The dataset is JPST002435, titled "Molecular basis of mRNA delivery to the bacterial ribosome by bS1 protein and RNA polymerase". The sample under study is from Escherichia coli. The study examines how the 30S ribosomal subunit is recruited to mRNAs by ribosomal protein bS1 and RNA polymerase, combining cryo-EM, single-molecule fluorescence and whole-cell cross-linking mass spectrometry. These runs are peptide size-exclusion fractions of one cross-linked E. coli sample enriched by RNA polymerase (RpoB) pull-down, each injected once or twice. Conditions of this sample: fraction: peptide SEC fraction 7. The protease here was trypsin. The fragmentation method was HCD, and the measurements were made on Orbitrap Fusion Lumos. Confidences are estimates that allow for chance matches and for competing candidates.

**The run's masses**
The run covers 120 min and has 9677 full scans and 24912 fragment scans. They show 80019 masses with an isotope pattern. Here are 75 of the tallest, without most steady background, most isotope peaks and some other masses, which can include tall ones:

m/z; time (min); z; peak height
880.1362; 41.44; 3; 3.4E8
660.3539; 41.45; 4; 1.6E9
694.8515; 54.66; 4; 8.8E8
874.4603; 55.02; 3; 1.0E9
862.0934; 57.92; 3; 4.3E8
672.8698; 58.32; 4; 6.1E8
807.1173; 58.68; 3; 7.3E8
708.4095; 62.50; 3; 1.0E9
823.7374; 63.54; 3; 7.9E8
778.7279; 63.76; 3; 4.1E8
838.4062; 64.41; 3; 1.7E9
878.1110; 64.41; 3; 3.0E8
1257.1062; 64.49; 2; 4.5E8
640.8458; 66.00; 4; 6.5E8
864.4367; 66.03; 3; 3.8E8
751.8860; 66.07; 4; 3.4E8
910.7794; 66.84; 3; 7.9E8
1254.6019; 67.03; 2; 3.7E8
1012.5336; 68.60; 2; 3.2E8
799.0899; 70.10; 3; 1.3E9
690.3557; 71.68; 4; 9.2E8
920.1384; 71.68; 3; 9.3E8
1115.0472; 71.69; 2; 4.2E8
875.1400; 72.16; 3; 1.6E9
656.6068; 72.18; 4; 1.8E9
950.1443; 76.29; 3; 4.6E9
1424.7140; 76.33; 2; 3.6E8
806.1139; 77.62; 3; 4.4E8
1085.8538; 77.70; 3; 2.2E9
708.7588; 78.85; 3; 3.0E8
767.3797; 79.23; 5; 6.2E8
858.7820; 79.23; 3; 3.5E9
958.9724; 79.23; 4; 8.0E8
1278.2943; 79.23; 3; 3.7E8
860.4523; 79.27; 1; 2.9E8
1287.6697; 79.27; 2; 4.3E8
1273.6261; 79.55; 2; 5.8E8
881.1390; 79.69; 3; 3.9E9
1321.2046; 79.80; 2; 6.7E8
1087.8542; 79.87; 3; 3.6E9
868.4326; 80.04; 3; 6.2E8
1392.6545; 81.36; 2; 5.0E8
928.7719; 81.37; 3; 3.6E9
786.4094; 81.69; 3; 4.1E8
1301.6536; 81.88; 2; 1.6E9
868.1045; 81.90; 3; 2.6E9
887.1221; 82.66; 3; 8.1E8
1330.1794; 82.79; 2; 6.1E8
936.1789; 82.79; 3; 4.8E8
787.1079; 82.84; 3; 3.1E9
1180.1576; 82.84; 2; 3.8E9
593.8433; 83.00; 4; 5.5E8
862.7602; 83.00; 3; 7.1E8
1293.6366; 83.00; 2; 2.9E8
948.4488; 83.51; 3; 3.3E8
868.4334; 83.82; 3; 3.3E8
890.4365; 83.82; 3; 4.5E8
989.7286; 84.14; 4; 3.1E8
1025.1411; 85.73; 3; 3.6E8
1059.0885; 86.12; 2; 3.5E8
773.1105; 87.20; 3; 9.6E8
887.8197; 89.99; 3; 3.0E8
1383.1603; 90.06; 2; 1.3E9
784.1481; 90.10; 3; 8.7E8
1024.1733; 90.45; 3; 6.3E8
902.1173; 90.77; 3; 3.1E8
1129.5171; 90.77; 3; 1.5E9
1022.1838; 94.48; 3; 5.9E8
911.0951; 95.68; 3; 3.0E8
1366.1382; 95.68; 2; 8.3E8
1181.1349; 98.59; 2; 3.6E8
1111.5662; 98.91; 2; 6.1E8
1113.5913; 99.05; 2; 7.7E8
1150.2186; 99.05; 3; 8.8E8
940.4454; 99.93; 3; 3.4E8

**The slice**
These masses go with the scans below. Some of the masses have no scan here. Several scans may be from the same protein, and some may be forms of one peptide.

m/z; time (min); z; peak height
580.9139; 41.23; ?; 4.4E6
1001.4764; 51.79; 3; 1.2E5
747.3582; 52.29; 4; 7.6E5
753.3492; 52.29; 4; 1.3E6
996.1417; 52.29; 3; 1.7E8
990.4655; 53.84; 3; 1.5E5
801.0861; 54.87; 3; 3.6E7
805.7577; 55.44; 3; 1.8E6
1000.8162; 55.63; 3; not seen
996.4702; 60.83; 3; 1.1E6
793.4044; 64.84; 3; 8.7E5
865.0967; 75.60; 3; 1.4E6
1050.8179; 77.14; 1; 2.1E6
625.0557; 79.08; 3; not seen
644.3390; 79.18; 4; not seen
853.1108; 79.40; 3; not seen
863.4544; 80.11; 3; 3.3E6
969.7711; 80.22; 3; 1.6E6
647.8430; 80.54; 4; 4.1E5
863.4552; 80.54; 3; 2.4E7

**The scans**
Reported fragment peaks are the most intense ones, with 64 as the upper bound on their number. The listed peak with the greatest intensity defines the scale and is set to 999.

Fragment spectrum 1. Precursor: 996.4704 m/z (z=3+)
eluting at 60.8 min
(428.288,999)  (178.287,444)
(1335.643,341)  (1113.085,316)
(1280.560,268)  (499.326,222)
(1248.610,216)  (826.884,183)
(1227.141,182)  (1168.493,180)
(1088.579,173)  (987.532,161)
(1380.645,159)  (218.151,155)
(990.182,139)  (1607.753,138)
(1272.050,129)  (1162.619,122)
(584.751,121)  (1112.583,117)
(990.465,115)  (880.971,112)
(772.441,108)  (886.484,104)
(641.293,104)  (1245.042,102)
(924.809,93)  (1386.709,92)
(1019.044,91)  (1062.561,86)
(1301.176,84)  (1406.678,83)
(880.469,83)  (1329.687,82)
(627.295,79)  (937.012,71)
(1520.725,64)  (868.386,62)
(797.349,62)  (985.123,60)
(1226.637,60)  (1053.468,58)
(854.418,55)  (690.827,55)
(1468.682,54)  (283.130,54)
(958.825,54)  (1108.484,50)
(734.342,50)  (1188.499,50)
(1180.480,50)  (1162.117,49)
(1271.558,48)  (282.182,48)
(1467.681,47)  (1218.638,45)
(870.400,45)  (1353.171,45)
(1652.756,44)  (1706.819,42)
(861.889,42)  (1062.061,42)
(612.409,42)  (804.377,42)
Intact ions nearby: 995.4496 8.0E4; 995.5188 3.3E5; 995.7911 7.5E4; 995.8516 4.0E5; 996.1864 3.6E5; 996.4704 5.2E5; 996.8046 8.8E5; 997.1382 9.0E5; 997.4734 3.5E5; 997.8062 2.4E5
Interpretation: GAN[+0.9840]FDKYAGQDIVSNASC[+57.0215]TTNC[+57.0215]LAPLAK
Confidence: 90%
Ion assignments:
(428.288,999)[y4]  (178.287,444)[?]
(1335.643,341)[y12]  (1113.085,316)[?]
(1280.560,268)[b24^2+]  (499.326,222)[y5]
(1248.610,216)[y11]  (826.884,183)[b16^2+]
(1227.141,182)[?]  (1168.493,180)[b11]
(1088.579,173)[y10]  (987.532,161)[y9]
(1380.645,159)[b13]  (218.151,155)[y2]
(990.182,139)[?]  (1607.753,138)[y15]
(1272.050,129)[b24-NH3^2+]  (1162.619,122)[?]
(584.751,121)[b11^2+]  (1112.583,117)[?]
(990.465,115)[parent-H2O^3+]  (880.971,112)[?]
(772.441,108)[y7]  (886.484,104)[y8]
(641.293,104)[b12^2+]  (1245.042,102)[b23^2+]
(924.809,93)[?]  (1386.709,92)[?]
(1019.044,91)[?]  (1062.561,86)[?]
(1301.176,84)[?]  (1406.678,83)[y13]
(880.469,83)[?]  (1329.687,82)[?]
(627.295,79)[?]  (937.012,71)[?]
(1520.725,64)[y14]  (868.386,62)[b8]
(797.349,62)[b7]  (985.123,60)[?]
(1226.637,60)[?]  (1053.468,58)[b10]
(854.418,55)[?]  (690.827,55)[b13^2+]
(1468.682,54)[b14 13C]  (283.130,54)[?]
(958.825,54)[?]  (1108.484,50)[b21^2+]
(734.342,50)[b14^2+]  (1188.499,50)[b22^2+]
(1180.480,50)[?]  (1162.117,49)[?]
(1271.558,48)[b24-H2O^2+]  (282.182,48)[internal-LAP]
(1467.681,47)[b14]  (1218.638,45)[?]
(870.400,45)[b17^2+]  (1353.171,45)[?]
(1652.756,44)[b16]  (1706.819,42)[y16]
(861.889,42)[b17-NH3^2+]  (1062.061,42)[?]
(612.409,42)[y6]  (804.377,42)[y15^2+]

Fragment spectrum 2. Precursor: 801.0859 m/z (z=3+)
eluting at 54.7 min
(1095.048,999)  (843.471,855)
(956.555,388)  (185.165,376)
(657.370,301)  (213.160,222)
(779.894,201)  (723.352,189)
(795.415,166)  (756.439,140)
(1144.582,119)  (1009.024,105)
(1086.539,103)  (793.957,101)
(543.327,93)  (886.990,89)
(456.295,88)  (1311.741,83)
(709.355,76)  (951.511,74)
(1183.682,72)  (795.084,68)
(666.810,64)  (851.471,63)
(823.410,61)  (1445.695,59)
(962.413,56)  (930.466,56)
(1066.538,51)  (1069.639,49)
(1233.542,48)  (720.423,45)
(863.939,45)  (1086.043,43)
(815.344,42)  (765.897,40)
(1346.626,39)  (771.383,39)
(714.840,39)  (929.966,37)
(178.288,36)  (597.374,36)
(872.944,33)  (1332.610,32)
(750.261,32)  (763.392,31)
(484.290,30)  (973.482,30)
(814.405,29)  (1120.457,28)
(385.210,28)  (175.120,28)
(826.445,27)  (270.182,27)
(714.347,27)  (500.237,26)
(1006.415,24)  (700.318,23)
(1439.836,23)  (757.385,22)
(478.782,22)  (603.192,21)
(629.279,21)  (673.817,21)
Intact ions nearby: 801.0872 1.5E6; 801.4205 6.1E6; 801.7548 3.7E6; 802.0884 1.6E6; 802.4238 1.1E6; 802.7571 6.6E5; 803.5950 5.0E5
Interpretation: IVGDDEADFKQNLISVNSPIAR
Confidence: 99%
Ion assignments:
(1095.048,999)[y20^2+]  (843.471,855)[y8]
(956.555,388)[y9]  (185.165,376)[a2]
(657.370,301)[y6]  (213.160,222)[b2]
(779.894,201)[b14^2+]  (723.352,189)[b13^2+]
(795.415,166)[parent-NH3^3+]  (756.439,140)[y7]
(1144.582,119)[y21^2+]  (1009.024,105)[y18^2+]
(1086.539,103)[y20-NH3^2+]  (793.957,101)[y14^2+]
(543.327,93)[y5]  (886.990,89)[y16^2+]
(456.295,88)[y4]  (1311.741,83)[y12]
(709.355,76)[?]  (951.511,74)[y17^2+]
(1183.682,72)[y11]  (795.084,68)[parent-H2O^3+]
(666.810,64)[b12^2+]  (851.471,63)[y15^2+]
(823.410,61)[b15^2+]  (1445.695,59)[b13]
(962.413,56)[b9]  (930.466,56)[b17^2+ 13C]
(1066.538,51)[y19^2+]  (1069.639,49)[y10]
(1233.542,48)[?]  (720.423,45)[y13^2+]
(863.939,45)[b16-H2O^2+]  (1086.043,43)[y20-H2O^2+]
(815.344,42)[b8]  (765.897,40)[?]
(1346.626,39)[?]  (771.383,39)[b14-NH3^2+]
(714.840,39)[b13-NH3^2+]  (929.966,37)[b17^2+]
(178.288,36)[?]  (597.374,36)[?]
(872.944,33)[b16^2+]  (1332.610,32)[b12]
(750.261,32)[?]  (763.392,31)[y21^3+]
(484.290,30)[internal-KQNL]  (973.482,30)[b18^2+]
(814.405,29)[b15-H2O^2+]  (1120.457,28)[?]
(385.210,28)[b4]  (175.120,28)[y1]
(826.445,27)[y8-NH3]  (270.182,27)[b3]
(714.347,27)[b13-H2O^2+]  (500.237,26)[b5]
(1006.415,24)[?]  (700.318,23)[b7]
(1439.836,23)[y13]  (757.385,22)[?]
(478.782,22)[y9^2+]  (603.192,21)[?]
(629.279,21)[b6]  (673.817,21)[?]

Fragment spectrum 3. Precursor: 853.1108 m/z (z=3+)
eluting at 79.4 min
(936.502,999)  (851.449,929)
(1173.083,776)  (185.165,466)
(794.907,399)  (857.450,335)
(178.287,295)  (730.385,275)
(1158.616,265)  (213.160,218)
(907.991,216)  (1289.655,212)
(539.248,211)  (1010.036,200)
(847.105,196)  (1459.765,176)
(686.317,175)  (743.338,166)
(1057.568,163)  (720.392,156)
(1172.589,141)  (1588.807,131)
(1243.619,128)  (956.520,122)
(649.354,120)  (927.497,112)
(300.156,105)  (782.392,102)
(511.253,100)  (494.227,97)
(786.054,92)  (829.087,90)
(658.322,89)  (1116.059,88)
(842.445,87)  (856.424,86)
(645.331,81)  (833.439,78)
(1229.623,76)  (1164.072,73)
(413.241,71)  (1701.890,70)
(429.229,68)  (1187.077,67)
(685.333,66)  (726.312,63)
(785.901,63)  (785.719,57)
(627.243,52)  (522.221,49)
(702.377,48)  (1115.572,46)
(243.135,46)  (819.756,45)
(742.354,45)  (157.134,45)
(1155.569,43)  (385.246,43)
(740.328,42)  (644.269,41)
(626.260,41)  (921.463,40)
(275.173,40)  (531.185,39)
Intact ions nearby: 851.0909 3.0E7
Interpretation: VINDN[-17.0265]FGIIEGLMTTVHATTATQK
Confidence: 65%
Other possibilities: VIN[-17.0265]DNFGIIEGLMTTVHATTATQK (confidence 10%); another sequence or form (confidence 25%)
Ion assignments for the leading candidate:
(936.502,999)[y18^2+]  (851.449,929)[y16^2+]
(1173.083,776)[y22^2+]  (185.165,466)[a2]
(794.907,399)[y15^2+]  (857.450,335)[y8]
(178.287,295)[?]  (730.385,275)[y14^2+]
(1158.616,265)[y11]  (213.160,218)[b2]
(907.991,216)[y17^2+]  (1289.655,212)[y12]
(539.248,211)[b5]  (1010.036,200)[y19^2+]
(847.105,196)[parent-H2O^3+]  (1459.765,176)[y14]
(686.317,175)[b6]  (743.338,166)[b7]
(1057.568,163)[y10]  (720.392,156)[y7]
(1172.589,141)[?]  (1588.807,131)[y15]
(1243.619,128)[?]  (956.520,122)[y9]
(649.354,120)[y6]  (927.497,112)[y18-H2O^2+]
(300.156,105)[internal-IEG]  (782.392,102)[y22^3+]
(511.253,100)[a5]  (494.227,97)[?]
(786.054,92)[?]  (829.087,90)[?]
(658.322,89)[a6]  (1116.059,88)[y21^2+]
(842.445,87)[y16-H2O^2+]  (856.424,86)[b8]
(645.331,81)[y12^2+]  (833.439,78)[?]
(1229.623,76)[y23^2+]  (1164.072,73)[y22-H2O^2+]
(413.241,71)[internal-GIIE]  (1701.890,70)[y16]
(429.229,68)[y8^2+]  (1187.077,67)[?]
(685.333,66)[?]  (726.312,63)[b7-NH3]
(785.901,63)[y15-H2O^2+]  (785.719,57)[?]
(627.243,52)[?]  (522.221,49)[b5-NH3]
(702.377,48)[y7-H2O]  (1115.572,46)[?]
(243.135,46)[internal-IE]  (819.756,45)[?]
(742.354,45)[?]  (157.134,45)[?]
(1155.569,43)[b11]  (385.246,43)[?]
(740.328,42)[?]  (644.269,41)[?]
(626.260,41)[?]  (921.463,40)[?]
(275.173,40)[y2]  (531.185,39)[?]

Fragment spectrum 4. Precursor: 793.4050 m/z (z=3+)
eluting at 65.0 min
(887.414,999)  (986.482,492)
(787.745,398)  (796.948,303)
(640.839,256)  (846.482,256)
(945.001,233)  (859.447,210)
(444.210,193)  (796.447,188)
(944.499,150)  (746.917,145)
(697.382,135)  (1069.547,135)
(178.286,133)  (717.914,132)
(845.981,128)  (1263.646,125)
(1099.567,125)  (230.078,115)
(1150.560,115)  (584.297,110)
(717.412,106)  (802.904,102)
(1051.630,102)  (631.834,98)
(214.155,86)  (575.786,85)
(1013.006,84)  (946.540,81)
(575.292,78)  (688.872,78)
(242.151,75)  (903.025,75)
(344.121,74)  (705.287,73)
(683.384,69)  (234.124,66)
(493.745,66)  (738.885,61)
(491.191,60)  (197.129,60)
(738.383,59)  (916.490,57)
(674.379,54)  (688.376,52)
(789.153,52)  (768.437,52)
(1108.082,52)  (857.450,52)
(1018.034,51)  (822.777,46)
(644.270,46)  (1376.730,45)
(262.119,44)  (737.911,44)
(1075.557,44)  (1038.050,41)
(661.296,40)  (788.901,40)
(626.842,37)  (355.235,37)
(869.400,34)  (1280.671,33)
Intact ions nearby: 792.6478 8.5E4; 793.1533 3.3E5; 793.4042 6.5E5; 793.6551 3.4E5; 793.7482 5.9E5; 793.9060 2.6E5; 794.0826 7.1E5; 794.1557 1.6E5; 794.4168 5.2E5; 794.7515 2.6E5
Interpretation: NDNFGIIEGLM[+15.9949]TTVHATTATQK
Confidence: 85%
Other possibilities: another sequence or form (confidence 15%)
Ion assignments:
(887.414,999)[?]  (986.482,492)[?]
(787.745,398)[?]  (796.948,303)[?]
(640.839,256)[?]  (846.482,256)[?]
(945.001,233)[y18^2+ 13C]  (859.447,210)[y16^2+]
(444.210,193)[?]  (796.447,188)[?]
(944.499,150)[y18^2+]  (746.917,145)[?]
(697.382,135)[?]  (1069.547,135)[?]
(178.286,133)[?]  (717.914,132)[?]
(845.981,128)[?]  (1263.646,125)[?]
(1099.567,125)[?]  (230.078,115)[b2]
(1150.560,115)[?]  (584.297,110)[?]
(717.412,106)[?]  (802.904,102)[y15^2+]
(1051.630,102)[?]  (631.834,98)[?]
(214.155,86)[?]  (575.786,85)[?]
(1013.006,84)[?]  (946.540,81)[?]
(575.292,78)[?]  (688.872,78)[?]
(242.151,75)[?]  (903.025,75)[?]
(344.121,74)[b3]  (705.287,73)[?]
(683.384,69)[?]  (234.124,66)[?]
(493.745,66)[?]  (738.885,61)[y14^2+ 13C]
(491.191,60)[b4]  (197.129,60)[?]
(738.383,59)[y14^2+]  (916.490,57)[?]
(674.379,54)[?]  (688.376,52)[?]
(789.153,52)[?]  (768.437,52)[?]
(1108.082,52)[?]  (857.450,52)[y8]
(1018.034,51)[y19^2+]  (822.777,46)[?]
(644.270,46)[b6-NH3]  (1376.730,45)[?]
(262.119,44)[?]  (737.911,44)[?]
(1075.557,44)[?]  (1038.050,41)[?]
(661.296,40)[b6]  (788.901,40)[?]
(626.842,37)[?]  (355.235,37)[?]
(869.400,34)[?]  (1280.671,33)[?]

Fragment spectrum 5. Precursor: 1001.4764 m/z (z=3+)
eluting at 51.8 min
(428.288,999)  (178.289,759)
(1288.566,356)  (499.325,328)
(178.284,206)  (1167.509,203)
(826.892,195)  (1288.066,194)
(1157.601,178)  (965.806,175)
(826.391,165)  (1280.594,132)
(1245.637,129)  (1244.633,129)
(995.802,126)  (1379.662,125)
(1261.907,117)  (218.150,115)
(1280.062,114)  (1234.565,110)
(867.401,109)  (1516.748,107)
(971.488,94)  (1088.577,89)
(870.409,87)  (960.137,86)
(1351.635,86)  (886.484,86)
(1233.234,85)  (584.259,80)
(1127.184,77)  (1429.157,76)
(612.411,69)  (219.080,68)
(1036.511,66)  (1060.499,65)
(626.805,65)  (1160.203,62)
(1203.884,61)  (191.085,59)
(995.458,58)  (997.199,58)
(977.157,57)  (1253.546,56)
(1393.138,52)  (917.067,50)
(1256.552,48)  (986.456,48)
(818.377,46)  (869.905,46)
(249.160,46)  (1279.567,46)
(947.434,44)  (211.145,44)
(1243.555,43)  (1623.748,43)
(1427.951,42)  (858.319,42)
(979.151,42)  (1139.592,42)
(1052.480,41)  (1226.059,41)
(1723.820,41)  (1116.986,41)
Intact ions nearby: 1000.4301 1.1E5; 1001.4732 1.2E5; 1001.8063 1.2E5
Interpretation: no peptide assigned

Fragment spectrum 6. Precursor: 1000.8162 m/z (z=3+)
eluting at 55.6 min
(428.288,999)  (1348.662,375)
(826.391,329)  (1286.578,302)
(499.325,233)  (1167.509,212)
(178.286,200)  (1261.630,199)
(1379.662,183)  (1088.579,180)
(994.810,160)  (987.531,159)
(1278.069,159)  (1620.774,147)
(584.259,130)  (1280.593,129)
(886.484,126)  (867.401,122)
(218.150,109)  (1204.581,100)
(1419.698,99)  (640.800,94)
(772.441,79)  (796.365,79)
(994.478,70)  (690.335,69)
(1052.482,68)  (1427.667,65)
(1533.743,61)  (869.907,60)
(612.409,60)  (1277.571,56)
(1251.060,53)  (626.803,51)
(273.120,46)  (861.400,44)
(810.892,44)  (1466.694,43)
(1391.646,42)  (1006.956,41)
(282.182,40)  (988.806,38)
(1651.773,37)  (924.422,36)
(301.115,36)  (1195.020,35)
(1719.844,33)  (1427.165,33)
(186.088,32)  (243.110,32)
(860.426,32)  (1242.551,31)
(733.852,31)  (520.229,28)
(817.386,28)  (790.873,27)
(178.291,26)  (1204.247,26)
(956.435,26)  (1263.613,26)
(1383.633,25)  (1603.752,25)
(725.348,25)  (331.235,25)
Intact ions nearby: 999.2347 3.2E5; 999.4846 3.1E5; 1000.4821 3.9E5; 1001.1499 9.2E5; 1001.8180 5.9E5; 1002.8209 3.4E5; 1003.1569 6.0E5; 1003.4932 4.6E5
Interpretation: no peptide assigned

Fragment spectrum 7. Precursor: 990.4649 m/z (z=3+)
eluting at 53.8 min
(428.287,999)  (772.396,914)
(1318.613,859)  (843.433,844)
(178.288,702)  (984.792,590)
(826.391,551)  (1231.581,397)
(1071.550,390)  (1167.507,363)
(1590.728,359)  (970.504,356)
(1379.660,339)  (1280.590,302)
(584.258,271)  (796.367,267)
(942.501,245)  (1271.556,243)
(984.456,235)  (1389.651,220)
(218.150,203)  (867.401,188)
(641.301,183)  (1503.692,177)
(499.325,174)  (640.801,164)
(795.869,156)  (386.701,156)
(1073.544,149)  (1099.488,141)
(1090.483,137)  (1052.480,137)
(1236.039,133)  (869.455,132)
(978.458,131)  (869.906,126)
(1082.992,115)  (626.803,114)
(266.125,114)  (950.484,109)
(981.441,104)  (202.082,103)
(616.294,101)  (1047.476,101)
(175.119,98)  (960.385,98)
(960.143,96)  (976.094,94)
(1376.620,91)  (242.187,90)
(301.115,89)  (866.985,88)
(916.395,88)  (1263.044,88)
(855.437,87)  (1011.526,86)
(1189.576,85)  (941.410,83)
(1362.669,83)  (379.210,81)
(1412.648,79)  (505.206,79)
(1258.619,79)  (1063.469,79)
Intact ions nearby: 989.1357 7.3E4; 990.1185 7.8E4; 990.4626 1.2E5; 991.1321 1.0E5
Compared with scan 1, this peptide measures about 18.02 Da lighter. Shared peaks include scan 1's y2, y4 and y5. Moved by the same mass, divided by the ion's charge: scan 1's b21^2+ to 1099.49, b23^2+ to 1236.04, b24^2+ to 1271.56.
Interpretation: GANFDKYAGQDIVSNASC[+57.0215]TTN[-17.0265]C[+57.0215]LAPLAK
Confidence: 75%
Other possibilities: another sequence or form (confidence 25%)
Ion assignments:
(428.287,999)[y4]  (772.396,914)[?]
(1318.613,859)[y12]  (843.433,844)[?]
(178.288,702)[?]  (984.792,590)[parent-NH3^3+]
(826.391,551)[b16^2+]  (1231.581,397)[y11]
(1071.550,390)[y10]  (1167.507,363)[b11]
(1590.728,359)[y15]  (970.504,356)[y9]
(1379.660,339)[b13]  (1280.590,302)[b12]
(584.258,271)[b11^2+]  (796.367,267)[b7]
(942.501,245)[?]  (1271.556,243)[b24^2+]
(984.456,235)[parent-H2O^3+]  (1389.651,220)[y13]
(218.150,203)[y2]  (867.401,188)[b8]
(641.301,183)[b12^2+ 13C]  (1503.692,177)[y14]
(499.325,174)[y5]  (640.801,164)[b12^2+]
(795.869,156)[y15^2+]  (386.701,156)[?]
(1073.544,149)[?]  (1099.488,141)[b21^2+]
(1090.483,137)[?]  (1052.480,137)[b10]
(1236.039,133)[b23^2+]  (869.455,132)[y8]
(978.458,131)[?]  (869.906,126)[b17^2+]
(1082.992,115)[?]  (626.803,114)[?]
(266.125,114)[?]  (950.484,109)[?]
(981.441,104)[?]  (202.082,103)[internal-SN]
(616.294,101)[y11^2+]  (1047.476,101)[?]
(175.119,98)[?]  (960.385,98)[?]
(960.143,96)[?]  (976.094,94)[?]
(1376.620,91)[b26^2+]  (242.187,90)[?]
(301.115,89)[internal-GQD]  (866.985,88)[?]
(916.395,88)[?]  (1263.044,88)[b24-NH3^2+]
(855.437,87)[?]  (1011.526,86)[?]
(1189.576,85)[?]  (941.410,83)[b18-NH3^2+]
(1362.669,83)[?]  (379.210,81)[?]
(1412.648,79)[y26-NH3^2+]  (505.206,79)[b5]
(1258.619,79)[?]  (1063.469,79)[?]

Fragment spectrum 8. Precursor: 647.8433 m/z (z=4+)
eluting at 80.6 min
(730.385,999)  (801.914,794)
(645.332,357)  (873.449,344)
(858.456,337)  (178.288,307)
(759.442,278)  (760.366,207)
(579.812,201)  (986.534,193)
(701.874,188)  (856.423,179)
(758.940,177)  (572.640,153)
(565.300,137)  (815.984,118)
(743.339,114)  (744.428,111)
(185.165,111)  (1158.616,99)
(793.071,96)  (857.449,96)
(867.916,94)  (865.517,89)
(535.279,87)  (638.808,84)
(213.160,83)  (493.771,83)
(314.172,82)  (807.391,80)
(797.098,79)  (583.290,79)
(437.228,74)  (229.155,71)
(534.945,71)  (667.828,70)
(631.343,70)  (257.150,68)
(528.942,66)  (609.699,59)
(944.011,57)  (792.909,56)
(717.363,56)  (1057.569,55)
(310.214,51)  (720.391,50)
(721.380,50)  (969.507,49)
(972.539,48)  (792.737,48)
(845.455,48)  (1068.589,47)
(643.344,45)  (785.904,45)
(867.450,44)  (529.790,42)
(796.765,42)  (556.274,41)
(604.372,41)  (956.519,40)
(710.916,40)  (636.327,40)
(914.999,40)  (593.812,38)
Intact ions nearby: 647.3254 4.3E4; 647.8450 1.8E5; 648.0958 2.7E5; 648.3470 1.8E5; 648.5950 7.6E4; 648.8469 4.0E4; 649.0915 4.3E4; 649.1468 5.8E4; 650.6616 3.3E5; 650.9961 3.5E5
Interpretation: VINDNFGIIE[+14.0157]GLMTTVHATTATQK
Confidence: 90%
Ion assignments:
(730.385,999)[y14^2+]  (801.914,794)[y15^2+]
(645.332,357)[y12^2+]  (873.449,344)[b8]
(858.456,337)[y16^2+]  (178.288,307)[?]
(759.442,278)[?]  (760.366,207)[b7]
(579.812,201)[y11^2+]  (986.534,193)[b9]
(701.874,188)[y13^2+]  (856.423,179)[b8-NH3]
(758.940,177)[?]  (572.640,153)[y16^3+]
(565.300,137)[?]  (815.984,118)[?]
(743.339,114)[b7-NH3]  (744.428,111)[?]
(185.165,111)[a2]  (1158.616,99)[y11]
(793.071,96)[y22^3+ 13C]  (857.449,96)[y8]
(867.916,94)[?]  (865.517,89)[?]
(535.279,87)[y15^3+ 13C]  (638.808,84)[?]
(213.160,83)[b2]  (493.771,83)[?]
(314.172,82)[internal-IE[+14.0157]G]  (807.391,80)[?]
(797.098,79)[?]  (583.290,79)[?]
(437.228,74)[?]  (229.155,71)[internal-IE[+14.0157]-CO]
(534.945,71)[y15^3+]  (667.828,70)[?]
(631.343,70)[y6-H2O]  (257.150,68)[internal-IE[+14.0157]]
(528.942,66)[?]  (609.699,59)[?]
(944.011,57)[?]  (792.909,56)[y15-H2O^2+]
(717.363,56)[?]  (1057.569,55)[y10]
(310.214,51)[?]  (720.391,50)[y7]
(721.380,50)[y14-H2O^2+]  (969.507,49)[b9-NH3]
(972.539,48)[?]  (792.737,48)[y22^3+]
(845.455,48)[a8]  (1068.589,47)[?]
(643.344,45)[parent-H2O^4+]  (785.904,45)[?]
(867.450,44)[?]  (529.790,42)[?]
(796.765,42)[?]  (556.274,41)[b5]
(604.372,41)[?]  (956.519,40)[y9]
(710.916,40)[?]  (636.327,40)[y12-H2O^2+]
(914.999,40)[y17^2+]  (593.812,38)[?]

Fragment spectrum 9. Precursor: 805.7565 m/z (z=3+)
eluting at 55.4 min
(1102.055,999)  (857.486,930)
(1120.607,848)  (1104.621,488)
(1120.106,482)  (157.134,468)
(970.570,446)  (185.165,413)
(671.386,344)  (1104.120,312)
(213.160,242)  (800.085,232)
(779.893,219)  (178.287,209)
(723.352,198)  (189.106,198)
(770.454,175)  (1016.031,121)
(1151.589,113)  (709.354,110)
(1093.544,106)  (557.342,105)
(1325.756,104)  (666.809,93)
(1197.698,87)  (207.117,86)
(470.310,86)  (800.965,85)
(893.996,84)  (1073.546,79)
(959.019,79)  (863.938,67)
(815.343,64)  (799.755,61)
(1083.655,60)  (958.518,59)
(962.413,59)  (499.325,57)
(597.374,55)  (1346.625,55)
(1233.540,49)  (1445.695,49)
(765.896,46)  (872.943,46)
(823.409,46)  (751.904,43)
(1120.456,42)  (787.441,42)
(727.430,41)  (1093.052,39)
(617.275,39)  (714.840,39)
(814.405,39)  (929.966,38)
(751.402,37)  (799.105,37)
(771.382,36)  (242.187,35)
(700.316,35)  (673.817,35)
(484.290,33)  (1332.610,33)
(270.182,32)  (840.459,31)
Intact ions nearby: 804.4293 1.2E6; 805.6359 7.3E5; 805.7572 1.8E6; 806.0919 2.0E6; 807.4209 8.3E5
Against scan 2, this peptide measures about 14.01 Da heavier. Shared peaks include scan 2's b12, b12^2+, b13, b13^2+, b14^2+, b15^2+, b16^2+ and b17^2+. Moved by the same mass: that scan's y4 to 470.31, y5 to 557.34, y6 to 671.39, y7 to 770.45, y8 to 857.49.
Interpretation: IVGDDEADFKQNLISVNSPIAR[+14.0157]
Confidence: 85%
Other possibilities: another sequence or form (confidence 15%)
Ion assignments:
(1102.055,999)[y20^2+]  (857.486,930)[y8]
(1120.607,848)[?]  (1104.621,488)[?]
(1120.106,482)[?]  (157.134,468)[?]
(970.570,446)[y9]  (185.165,413)[a2]
(671.386,344)[y6]  (1104.120,312)[?]
(213.160,242)[b2]  (800.085,232)[parent-NH3^3+]
(779.893,219)[b14^2+]  (178.287,209)[?]
(723.352,198)[b13^2+]  (189.106,198)[?]
(770.454,175)[y7]  (1016.031,121)[y18^2+]
(1151.589,113)[y21^2+]  (709.354,110)[?]
(1093.544,106)[y20-NH3^2+]  (557.342,105)[y5]
(1325.756,104)[y12]  (666.809,93)[b12^2+]
(1197.698,87)[y11]  (207.117,86)[?]
(470.310,86)[y4]  (800.965,85)[y14^2+]
(893.996,84)[y16^2+]  (1073.546,79)[y19^2+]
(959.019,79)[y17^2+ 13C]  (863.938,67)[b16-H2O^2+]
(815.343,64)[b8]  (799.755,61)[parent-H2O^3+]
(1083.655,60)[y10]  (958.518,59)[y17^2+]
(962.413,59)[b9]  (499.325,57)[?]
(597.374,55)[?]  (1346.625,55)[?]
(1233.540,49)[?]  (1445.695,49)[b13]
(765.896,46)[?]  (872.943,46)[b16^2+]
(823.409,46)[b15^2+]  (751.904,43)[?]
(1120.456,42)[?]  (787.441,42)[?]
(727.430,41)[y13^2+]  (1093.052,39)[y20-H2O^2+]
(617.275,39)[?]  (714.840,39)[b13-NH3^2+]
(814.405,39)[b15-H2O^2+]  (929.966,38)[b17^2+]
(751.402,37)[?]  (799.105,37)[?]
(771.382,36)[b14-NH3^2+]  (242.187,35)[a3]
(700.316,35)[b7]  (673.817,35)[?]
(484.290,33)[internal-KQNL]  (1332.610,33)[b12]
(270.182,32)[b3]  (840.459,31)[y8-NH3]

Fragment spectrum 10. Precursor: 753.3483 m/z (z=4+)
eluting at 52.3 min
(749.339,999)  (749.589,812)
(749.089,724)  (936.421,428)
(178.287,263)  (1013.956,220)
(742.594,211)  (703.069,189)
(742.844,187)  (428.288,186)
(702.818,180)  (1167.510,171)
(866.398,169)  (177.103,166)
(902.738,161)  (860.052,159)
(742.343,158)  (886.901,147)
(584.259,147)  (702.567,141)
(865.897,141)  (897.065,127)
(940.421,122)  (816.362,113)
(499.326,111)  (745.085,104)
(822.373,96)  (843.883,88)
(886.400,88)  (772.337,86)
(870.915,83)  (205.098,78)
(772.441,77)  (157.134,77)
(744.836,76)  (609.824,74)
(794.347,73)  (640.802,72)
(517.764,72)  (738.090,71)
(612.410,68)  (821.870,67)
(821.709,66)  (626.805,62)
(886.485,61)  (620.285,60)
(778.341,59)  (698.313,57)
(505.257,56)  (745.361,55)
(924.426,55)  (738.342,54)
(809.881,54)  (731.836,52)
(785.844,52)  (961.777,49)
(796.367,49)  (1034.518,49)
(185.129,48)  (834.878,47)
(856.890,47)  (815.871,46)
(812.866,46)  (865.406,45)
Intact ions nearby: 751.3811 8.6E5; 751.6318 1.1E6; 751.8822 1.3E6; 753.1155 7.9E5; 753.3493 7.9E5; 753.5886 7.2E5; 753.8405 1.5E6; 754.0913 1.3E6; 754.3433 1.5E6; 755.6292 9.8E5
Interpretation: unidentified

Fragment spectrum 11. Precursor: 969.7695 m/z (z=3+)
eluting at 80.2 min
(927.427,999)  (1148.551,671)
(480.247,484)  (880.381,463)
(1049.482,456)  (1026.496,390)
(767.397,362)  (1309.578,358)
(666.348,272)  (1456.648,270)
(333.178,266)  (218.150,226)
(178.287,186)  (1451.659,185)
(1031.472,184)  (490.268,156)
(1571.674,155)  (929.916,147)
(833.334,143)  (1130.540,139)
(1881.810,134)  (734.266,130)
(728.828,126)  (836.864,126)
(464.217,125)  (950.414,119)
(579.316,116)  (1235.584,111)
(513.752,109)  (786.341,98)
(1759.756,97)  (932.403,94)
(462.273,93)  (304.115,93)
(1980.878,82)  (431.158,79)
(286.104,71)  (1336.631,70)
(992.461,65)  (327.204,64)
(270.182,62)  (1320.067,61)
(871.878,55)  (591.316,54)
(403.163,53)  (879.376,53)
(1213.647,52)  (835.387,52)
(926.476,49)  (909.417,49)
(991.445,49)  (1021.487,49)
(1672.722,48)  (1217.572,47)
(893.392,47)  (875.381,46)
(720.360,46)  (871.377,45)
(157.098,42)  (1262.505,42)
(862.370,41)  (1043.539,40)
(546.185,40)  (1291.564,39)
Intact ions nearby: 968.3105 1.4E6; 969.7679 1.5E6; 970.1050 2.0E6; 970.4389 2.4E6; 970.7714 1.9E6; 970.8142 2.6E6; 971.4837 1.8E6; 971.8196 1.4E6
Interpretation: GVLGYTEDDVVSTDFN[-17.0265]GEVC[+57.0215]TSVFDAK
Confidence: 70%
Other possibilities: another sequence or form (confidence 30%)
Ion assignments:
(927.427,999)[y8]  (1148.551,671)[b11]
(480.247,484)[y4]  (880.381,463)[y16^2+]
(1049.482,456)[b10]  (1026.496,390)[y9]
(767.397,362)[y7]  (1309.578,358)[y12]
(666.348,272)[y6]  (1456.648,270)[y13]
(333.178,266)[y3]  (218.150,226)[y2]
(178.287,186)[?]  (1451.659,185)[b14]
(1031.472,184)[b10-H2O]  (490.268,156)[b5]
(1571.674,155)[y14]  (929.916,147)[y17^2+]
(833.334,143)[?]  (1130.540,139)[b11-H2O]
(1881.810,134)[b18]  (734.266,130)[?]
(728.828,126)[y13^2+]  (836.864,126)[y15^2+]
(464.217,125)[y8^2+]  (950.414,119)[b9]
(579.316,116)[y5]  (1235.584,111)[b12]
(513.752,109)[y9^2+]  (786.341,98)[y14^2+]
(1759.756,97)[y16]  (932.403,94)[b9-H2O]
(462.273,93)[a5]  (304.115,93)[internal-STD]
(1980.878,82)[b19]  (431.158,79)[internal-FN[-17.0265]GE]
(286.104,71)[internal-STD-H2O]  (1336.631,70)[b13]
(992.461,65)[?]  (327.204,64)[b4]
(270.182,62)[b3]  (1320.067,61)[?]
(871.878,55)[y16-H2O^2+ 13C]  (591.316,54)[b6]
(403.163,53)[?]  (879.376,53)[?]
(1213.647,52)[?]  (835.387,52)[b8]
(926.476,49)[?]  (909.417,49)[y8-H2O]
(991.445,49)[?]  (1021.487,49)[a10]
(1672.722,48)[y15]  (1217.572,47)[b12-H2O]
(893.392,47)[?]  (875.381,46)[?]
(720.360,46)[b7]  (871.377,45)[y16-H2O^2+]
(157.098,42)[b2]  (1262.505,42)[?]
(862.370,41)[?]  (1043.539,40)[?]
(546.185,40)[?]  (1291.564,39)[y12-H2O]

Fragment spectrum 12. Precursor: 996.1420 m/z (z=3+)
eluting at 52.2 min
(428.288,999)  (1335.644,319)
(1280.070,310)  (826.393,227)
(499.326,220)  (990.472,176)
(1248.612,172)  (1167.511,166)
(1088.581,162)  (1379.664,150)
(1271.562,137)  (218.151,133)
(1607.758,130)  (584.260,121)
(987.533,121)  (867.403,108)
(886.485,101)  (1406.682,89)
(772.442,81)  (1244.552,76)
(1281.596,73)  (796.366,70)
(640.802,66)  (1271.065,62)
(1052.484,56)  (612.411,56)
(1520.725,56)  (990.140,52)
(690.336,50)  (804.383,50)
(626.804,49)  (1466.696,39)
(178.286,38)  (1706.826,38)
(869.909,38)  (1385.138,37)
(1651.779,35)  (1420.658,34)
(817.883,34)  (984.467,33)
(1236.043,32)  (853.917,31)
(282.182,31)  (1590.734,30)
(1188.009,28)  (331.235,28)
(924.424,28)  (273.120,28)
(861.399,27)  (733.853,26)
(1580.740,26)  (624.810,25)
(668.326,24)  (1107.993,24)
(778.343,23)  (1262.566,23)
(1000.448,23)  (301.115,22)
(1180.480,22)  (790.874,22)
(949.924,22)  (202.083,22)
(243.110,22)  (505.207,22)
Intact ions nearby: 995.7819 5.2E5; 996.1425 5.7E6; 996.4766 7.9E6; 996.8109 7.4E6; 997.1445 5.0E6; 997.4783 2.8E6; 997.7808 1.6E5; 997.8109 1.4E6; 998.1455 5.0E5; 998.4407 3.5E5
Compared with scan 1, the neutral mass is about 0.99 Da lighter. The peaks in common include that scan's y10, y11, y12, y13, y14, y15, y15^2+ and y16. Shifted by that mass, divided by the ion's charge: scan 1's b7 to 796.37, b8 to 867.40, b10 to 1052.48, b11 to 1167.51, b11^2+ to 584.26.
Interpretation: GANFDKYAGQDIVSNASC[+57.0215]TTNC[+57.0215]LAPLAK
Confidence: 99%
Ion assignments:
(428.288,999)[y4]  (1335.644,319)[y12]
(1280.070,310)[b24^2+]  (826.393,227)[b16^2+]
(499.326,220)[y5]  (990.472,176)[parent-NH3^3+]
(1248.612,172)[y11]  (1167.511,166)[b11]
(1088.581,162)[y10]  (1379.664,150)[b13]
(1271.562,137)[b24-NH3^2+]  (218.151,133)[y2]
(1607.758,130)[y15]  (584.260,121)[b11^2+]
(987.533,121)[y9]  (867.403,108)[b8]
(886.485,101)[y8]  (1406.682,89)[y13]
(772.442,81)[y7]  (1244.552,76)[b23^2+]
(1281.596,73)[?]  (796.366,70)[b7]
(640.802,66)[b12^2+]  (1271.065,62)[b24-H2O^2+]
(1052.484,56)[b10]  (612.411,56)[y6]
(1520.725,56)[y14]  (990.140,52)[parent-H2O^3+]
(690.336,50)[b13^2+]  (804.383,50)[y15^2+]
(626.804,49)[?]  (1466.696,39)[b14]
(178.286,38)[?]  (1706.826,38)[y16]
(869.909,38)[b17^2+]  (1385.138,37)[b26^2+]
(1651.779,35)[b16]  (1420.658,34)[b27^2+]
(817.883,34)[b16-NH3^2+]  (984.467,33)[?]
(1236.043,32)[b23-NH3^2+]  (853.917,31)[y16^2+]
(282.182,31)[internal-LAP]  (1590.734,30)[y15-NH3]
(1188.009,28)[b22^2+]  (331.235,28)[y3]
(924.424,28)[b9]  (273.120,28)[internal-SNA]
(861.399,27)[b17-NH3^2+]  (733.853,26)[b14^2+]
(1580.740,26)[b15]  (624.810,25)[y11^2+]
(668.326,24)[y12^2+]  (1107.993,24)[b21^2+]
(778.343,23)[?]  (1262.566,23)[?]
(1000.448,23)[b19^2+]  (301.115,22)[internal-GQD]
(1180.480,22)[?]  (790.874,22)[b15^2+]
(949.924,22)[b18^2+]  (202.083,22)[internal-SN]
(243.110,22)[b3]  (505.207,22)[b5]

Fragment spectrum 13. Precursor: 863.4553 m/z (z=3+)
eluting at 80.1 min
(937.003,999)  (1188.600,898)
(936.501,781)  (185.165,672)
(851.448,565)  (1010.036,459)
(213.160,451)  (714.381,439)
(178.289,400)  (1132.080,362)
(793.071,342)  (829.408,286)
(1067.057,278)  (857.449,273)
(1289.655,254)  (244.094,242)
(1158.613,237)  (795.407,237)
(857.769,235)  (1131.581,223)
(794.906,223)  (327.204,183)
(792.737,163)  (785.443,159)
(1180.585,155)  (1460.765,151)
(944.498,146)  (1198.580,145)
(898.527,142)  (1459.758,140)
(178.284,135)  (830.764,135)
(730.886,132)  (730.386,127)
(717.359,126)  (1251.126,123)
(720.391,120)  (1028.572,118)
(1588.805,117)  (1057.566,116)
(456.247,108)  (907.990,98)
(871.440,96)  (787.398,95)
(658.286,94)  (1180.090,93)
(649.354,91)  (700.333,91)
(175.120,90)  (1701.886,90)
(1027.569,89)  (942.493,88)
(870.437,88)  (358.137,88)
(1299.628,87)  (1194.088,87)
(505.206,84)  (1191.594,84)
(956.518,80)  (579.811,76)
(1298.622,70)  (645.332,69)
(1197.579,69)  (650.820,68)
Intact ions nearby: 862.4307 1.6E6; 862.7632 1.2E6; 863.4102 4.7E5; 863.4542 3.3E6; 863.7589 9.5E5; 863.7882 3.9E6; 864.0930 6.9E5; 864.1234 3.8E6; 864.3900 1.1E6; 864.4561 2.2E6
Interpretation: not identified

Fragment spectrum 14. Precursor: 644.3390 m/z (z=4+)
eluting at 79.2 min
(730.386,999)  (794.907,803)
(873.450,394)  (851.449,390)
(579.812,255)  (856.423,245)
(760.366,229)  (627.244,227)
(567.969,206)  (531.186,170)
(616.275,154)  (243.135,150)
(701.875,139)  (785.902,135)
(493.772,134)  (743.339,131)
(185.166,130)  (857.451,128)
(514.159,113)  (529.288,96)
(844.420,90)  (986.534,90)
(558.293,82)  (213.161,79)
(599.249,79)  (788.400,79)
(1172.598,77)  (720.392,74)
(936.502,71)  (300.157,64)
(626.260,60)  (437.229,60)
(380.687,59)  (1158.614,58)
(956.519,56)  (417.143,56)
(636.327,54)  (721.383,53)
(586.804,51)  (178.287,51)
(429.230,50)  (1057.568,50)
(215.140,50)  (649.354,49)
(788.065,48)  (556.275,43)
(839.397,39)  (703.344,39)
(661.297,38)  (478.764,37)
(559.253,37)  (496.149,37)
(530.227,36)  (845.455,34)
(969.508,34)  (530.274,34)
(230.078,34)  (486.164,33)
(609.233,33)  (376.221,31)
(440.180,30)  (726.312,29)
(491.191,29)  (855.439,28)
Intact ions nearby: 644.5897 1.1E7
Relative to scan 8, this peptide measures about 14.02 Da lighter. The peaks in common include scan 8's y7, y8, y9, y10, y11, y11^2+, y13^2+ and y14^2+. Shifted by that mass, divided by the ion's charge: that scan's y15^2+ to 794.91, y15^3+ to 530.27, y16^2+ to 851.45, y16^3+ to 567.97, y22^3+ to 788.07.
Interpretation: VINDNFGIIEGLMTTVHATTATQK
Confidence: 99%
Ion assignments:
(730.386,999)[y14^2+]  (794.907,803)[y15^2+]
(873.450,394)[b8]  (851.449,390)[y16^2+]
(579.812,255)[y11^2+]  (856.423,245)[b8-NH3]
(760.366,229)[b7]  (627.244,227)[?]
(567.969,206)[y16^3+]  (531.186,170)[?]
(616.275,154)[?]  (243.135,150)[internal-IE]
(701.875,139)[y13^2+]  (785.902,135)[y15-H2O^2+]
(493.772,134)[?]  (743.339,131)[b7-NH3]
(185.166,130)[a2]  (857.451,128)[y8]
(514.159,113)[?]  (529.288,96)[y10^2+]
(844.420,90)[?]  (986.534,90)[b9]
(558.293,82)[?]  (213.161,79)[b2]
(599.249,79)[?]  (788.400,79)[y22^3+ 13C]
(1172.598,77)[b11]  (720.392,74)[y7]
(936.502,71)[y18^2+]  (300.157,64)[internal-IEG]
(626.260,60)[?]  (437.229,60)[?]
(380.687,59)[?]  (1158.614,58)[y11]
(956.519,56)[y9]  (417.143,56)[?]
(636.327,54)[y12-H2O^2+]  (721.383,53)[y14-H2O^2+]
(586.804,51)[?]  (178.287,51)[?]
(429.230,50)[y8^2+]  (1057.568,50)[y10]
(215.140,50)[internal-IE-CO]  (649.354,49)[y6]
(788.065,48)[y22^3+]  (556.275,43)[b5]
(839.397,39)[?]  (703.344,39)[b6]
(661.297,38)[?]  (478.764,37)[y9^2+]
(559.253,37)[?]  (496.149,37)[?]
(530.227,36)[?]  (845.455,34)[a8]
(969.508,34)[b9-NH3]  (530.274,34)[y15^3+]
(230.078,34)[internal-ND]  (486.164,33)[?]
(609.233,33)[?]  (376.221,31)[y3]
(440.180,30)[?]  (726.312,29)[?]
(491.191,29)[internal-NDNF]  (855.439,28)[b8-H2O]

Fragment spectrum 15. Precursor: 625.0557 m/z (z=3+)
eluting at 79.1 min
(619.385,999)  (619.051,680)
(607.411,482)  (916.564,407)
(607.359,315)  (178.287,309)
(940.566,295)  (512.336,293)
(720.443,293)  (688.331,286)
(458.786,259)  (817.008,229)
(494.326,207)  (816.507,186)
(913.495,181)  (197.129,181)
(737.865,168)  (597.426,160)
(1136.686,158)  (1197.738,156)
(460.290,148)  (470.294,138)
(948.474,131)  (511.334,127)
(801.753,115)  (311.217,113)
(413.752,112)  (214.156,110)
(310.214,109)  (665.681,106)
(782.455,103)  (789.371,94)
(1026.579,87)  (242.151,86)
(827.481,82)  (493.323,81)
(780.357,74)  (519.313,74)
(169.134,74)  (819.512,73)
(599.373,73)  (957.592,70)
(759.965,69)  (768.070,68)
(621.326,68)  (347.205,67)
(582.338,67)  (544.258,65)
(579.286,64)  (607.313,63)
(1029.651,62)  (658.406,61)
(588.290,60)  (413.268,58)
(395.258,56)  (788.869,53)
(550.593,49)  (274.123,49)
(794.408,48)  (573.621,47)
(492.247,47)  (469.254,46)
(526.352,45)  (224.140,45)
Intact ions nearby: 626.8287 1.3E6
Interpretation: QLLALHPALPVLFLTAR
Confidence: 99%
Ion assignments:
(619.385,999)[parent-NH3^3+]  (619.051,680)[parent-H2O^3+]
(607.411,482)[?]  (916.564,407)[y8]
(607.359,315)[y5]  (178.287,309)[?]
(940.566,295)[b9-NH3]  (512.336,293)[?]
(720.443,293)[y6]  (688.331,286)[?]
(458.786,259)[y8^2+]  (817.008,229)[y15^2+ 13C]
(494.326,207)[?]  (816.507,186)[y15^2+]
(913.495,181)[?]  (197.129,181)[internal-PV]
(737.865,168)[?]  (597.426,160)[?]
(1136.686,158)[b11-NH3]  (1197.738,156)[y11]
(460.290,148)[y4]  (470.294,138)[b9-H2O^2+]
(948.474,131)[?]  (511.334,127)[?]
(801.753,115)[?]  (311.217,113)[?]
(413.752,112)[b8-H2O^2+]  (214.156,110)[a2]
(310.214,109)[internal-LPV]  (665.681,106)[?]
(782.455,103)[?]  (789.371,94)[?]
(1026.579,87)[?]  (242.151,86)[b2]
(827.481,82)[b8-NH3]  (493.323,81)[?]
(780.357,74)[?]  (519.313,74)[b10-NH3^2+]
(169.134,74)[internal-PV-CO]  (819.512,73)[y7]
(599.373,73)[y11^2+]  (957.592,70)[b9]
(759.965,69)[y14^2+]  (768.070,68)[?]
(621.326,68)[?]  (347.205,67)[y3]
(582.338,67)[?]  (544.258,65)[?]
(579.286,64)[?]  (607.313,63)[?]
(1029.651,62)[y9]  (658.406,61)[b6-H2O]
(588.290,60)[?]  (413.268,58)[?]
(395.258,56)[?]  (788.869,53)[?]
(550.593,49)[?]  (274.123,49)[?]
(794.408,48)[?]  (573.621,47)[?]
(492.247,47)[?]  (469.254,46)[?]
(526.352,45)[?]  (224.140,45)[b2-H2O]

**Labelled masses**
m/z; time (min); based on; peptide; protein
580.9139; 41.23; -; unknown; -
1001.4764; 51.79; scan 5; unknown; -
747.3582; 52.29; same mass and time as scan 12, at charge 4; GANFDKYAGQDIVSNASC[+57.0215]TTNC[+57.0215]LAPLAK; gapA
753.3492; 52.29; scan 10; unknown; -
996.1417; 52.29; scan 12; GANFDKYAGQDIVSNASC[+57.0215]TTNC[+57.0215]LAPLAK; gapA
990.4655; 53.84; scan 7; GANFDKYAGQDIVSNASC[+57.0215]TTN[-17.0265]C[+57.0215]LAPLAK (uncertain); gapA, if the peptide is right
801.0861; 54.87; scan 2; IVGDDEADFKQNLISVNSPIAR; greA
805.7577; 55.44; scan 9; IVGDDEADFKQNLISVNSPIAR[+14.0157]; greA
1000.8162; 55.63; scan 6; unknown; -
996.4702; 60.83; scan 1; GAN[+0.9840]FDKYAGQDIVSNASC[+57.0215]TTNC[+57.0215]LAPLAK; gapA
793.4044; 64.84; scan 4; NDNFGIIEGLM[+15.9949]TTVHATTATQK; gapA
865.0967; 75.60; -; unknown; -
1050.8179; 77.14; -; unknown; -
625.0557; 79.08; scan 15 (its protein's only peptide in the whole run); QLLALHPALPVLFLTAR; creB (rests on one peptide)
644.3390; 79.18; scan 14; VINDNFGIIEGLMTTVHATTATQK; gapA
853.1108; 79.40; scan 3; VINDN[-17.0265]FGIIEGLMTTVHATTATQK (uncertain); gapA, if the peptide is right
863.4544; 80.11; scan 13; unknown; -
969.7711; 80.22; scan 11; GVLGYTEDDVVSTDFN[-17.0265]GEVC[+57.0215]TSVFDAK (uncertain); gapA, if the peptide is right
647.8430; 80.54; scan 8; VINDNFGIIE[+14.0157]GLMTTVHATTATQK; gapA
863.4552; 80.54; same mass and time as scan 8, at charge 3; VINDNFGIIE[+14.0157]GLMTTVHATTATQK; gapA

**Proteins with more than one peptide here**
- Scans 1, 4, 8, 12 and 14: 3 peptides of Glyceraldehyde-3-phosphate dehydrogenase A (gapA, P0A9B4). These scans cover residues 133-184 of its 331 residues. Scans 3, 7 and 11 may belong here too.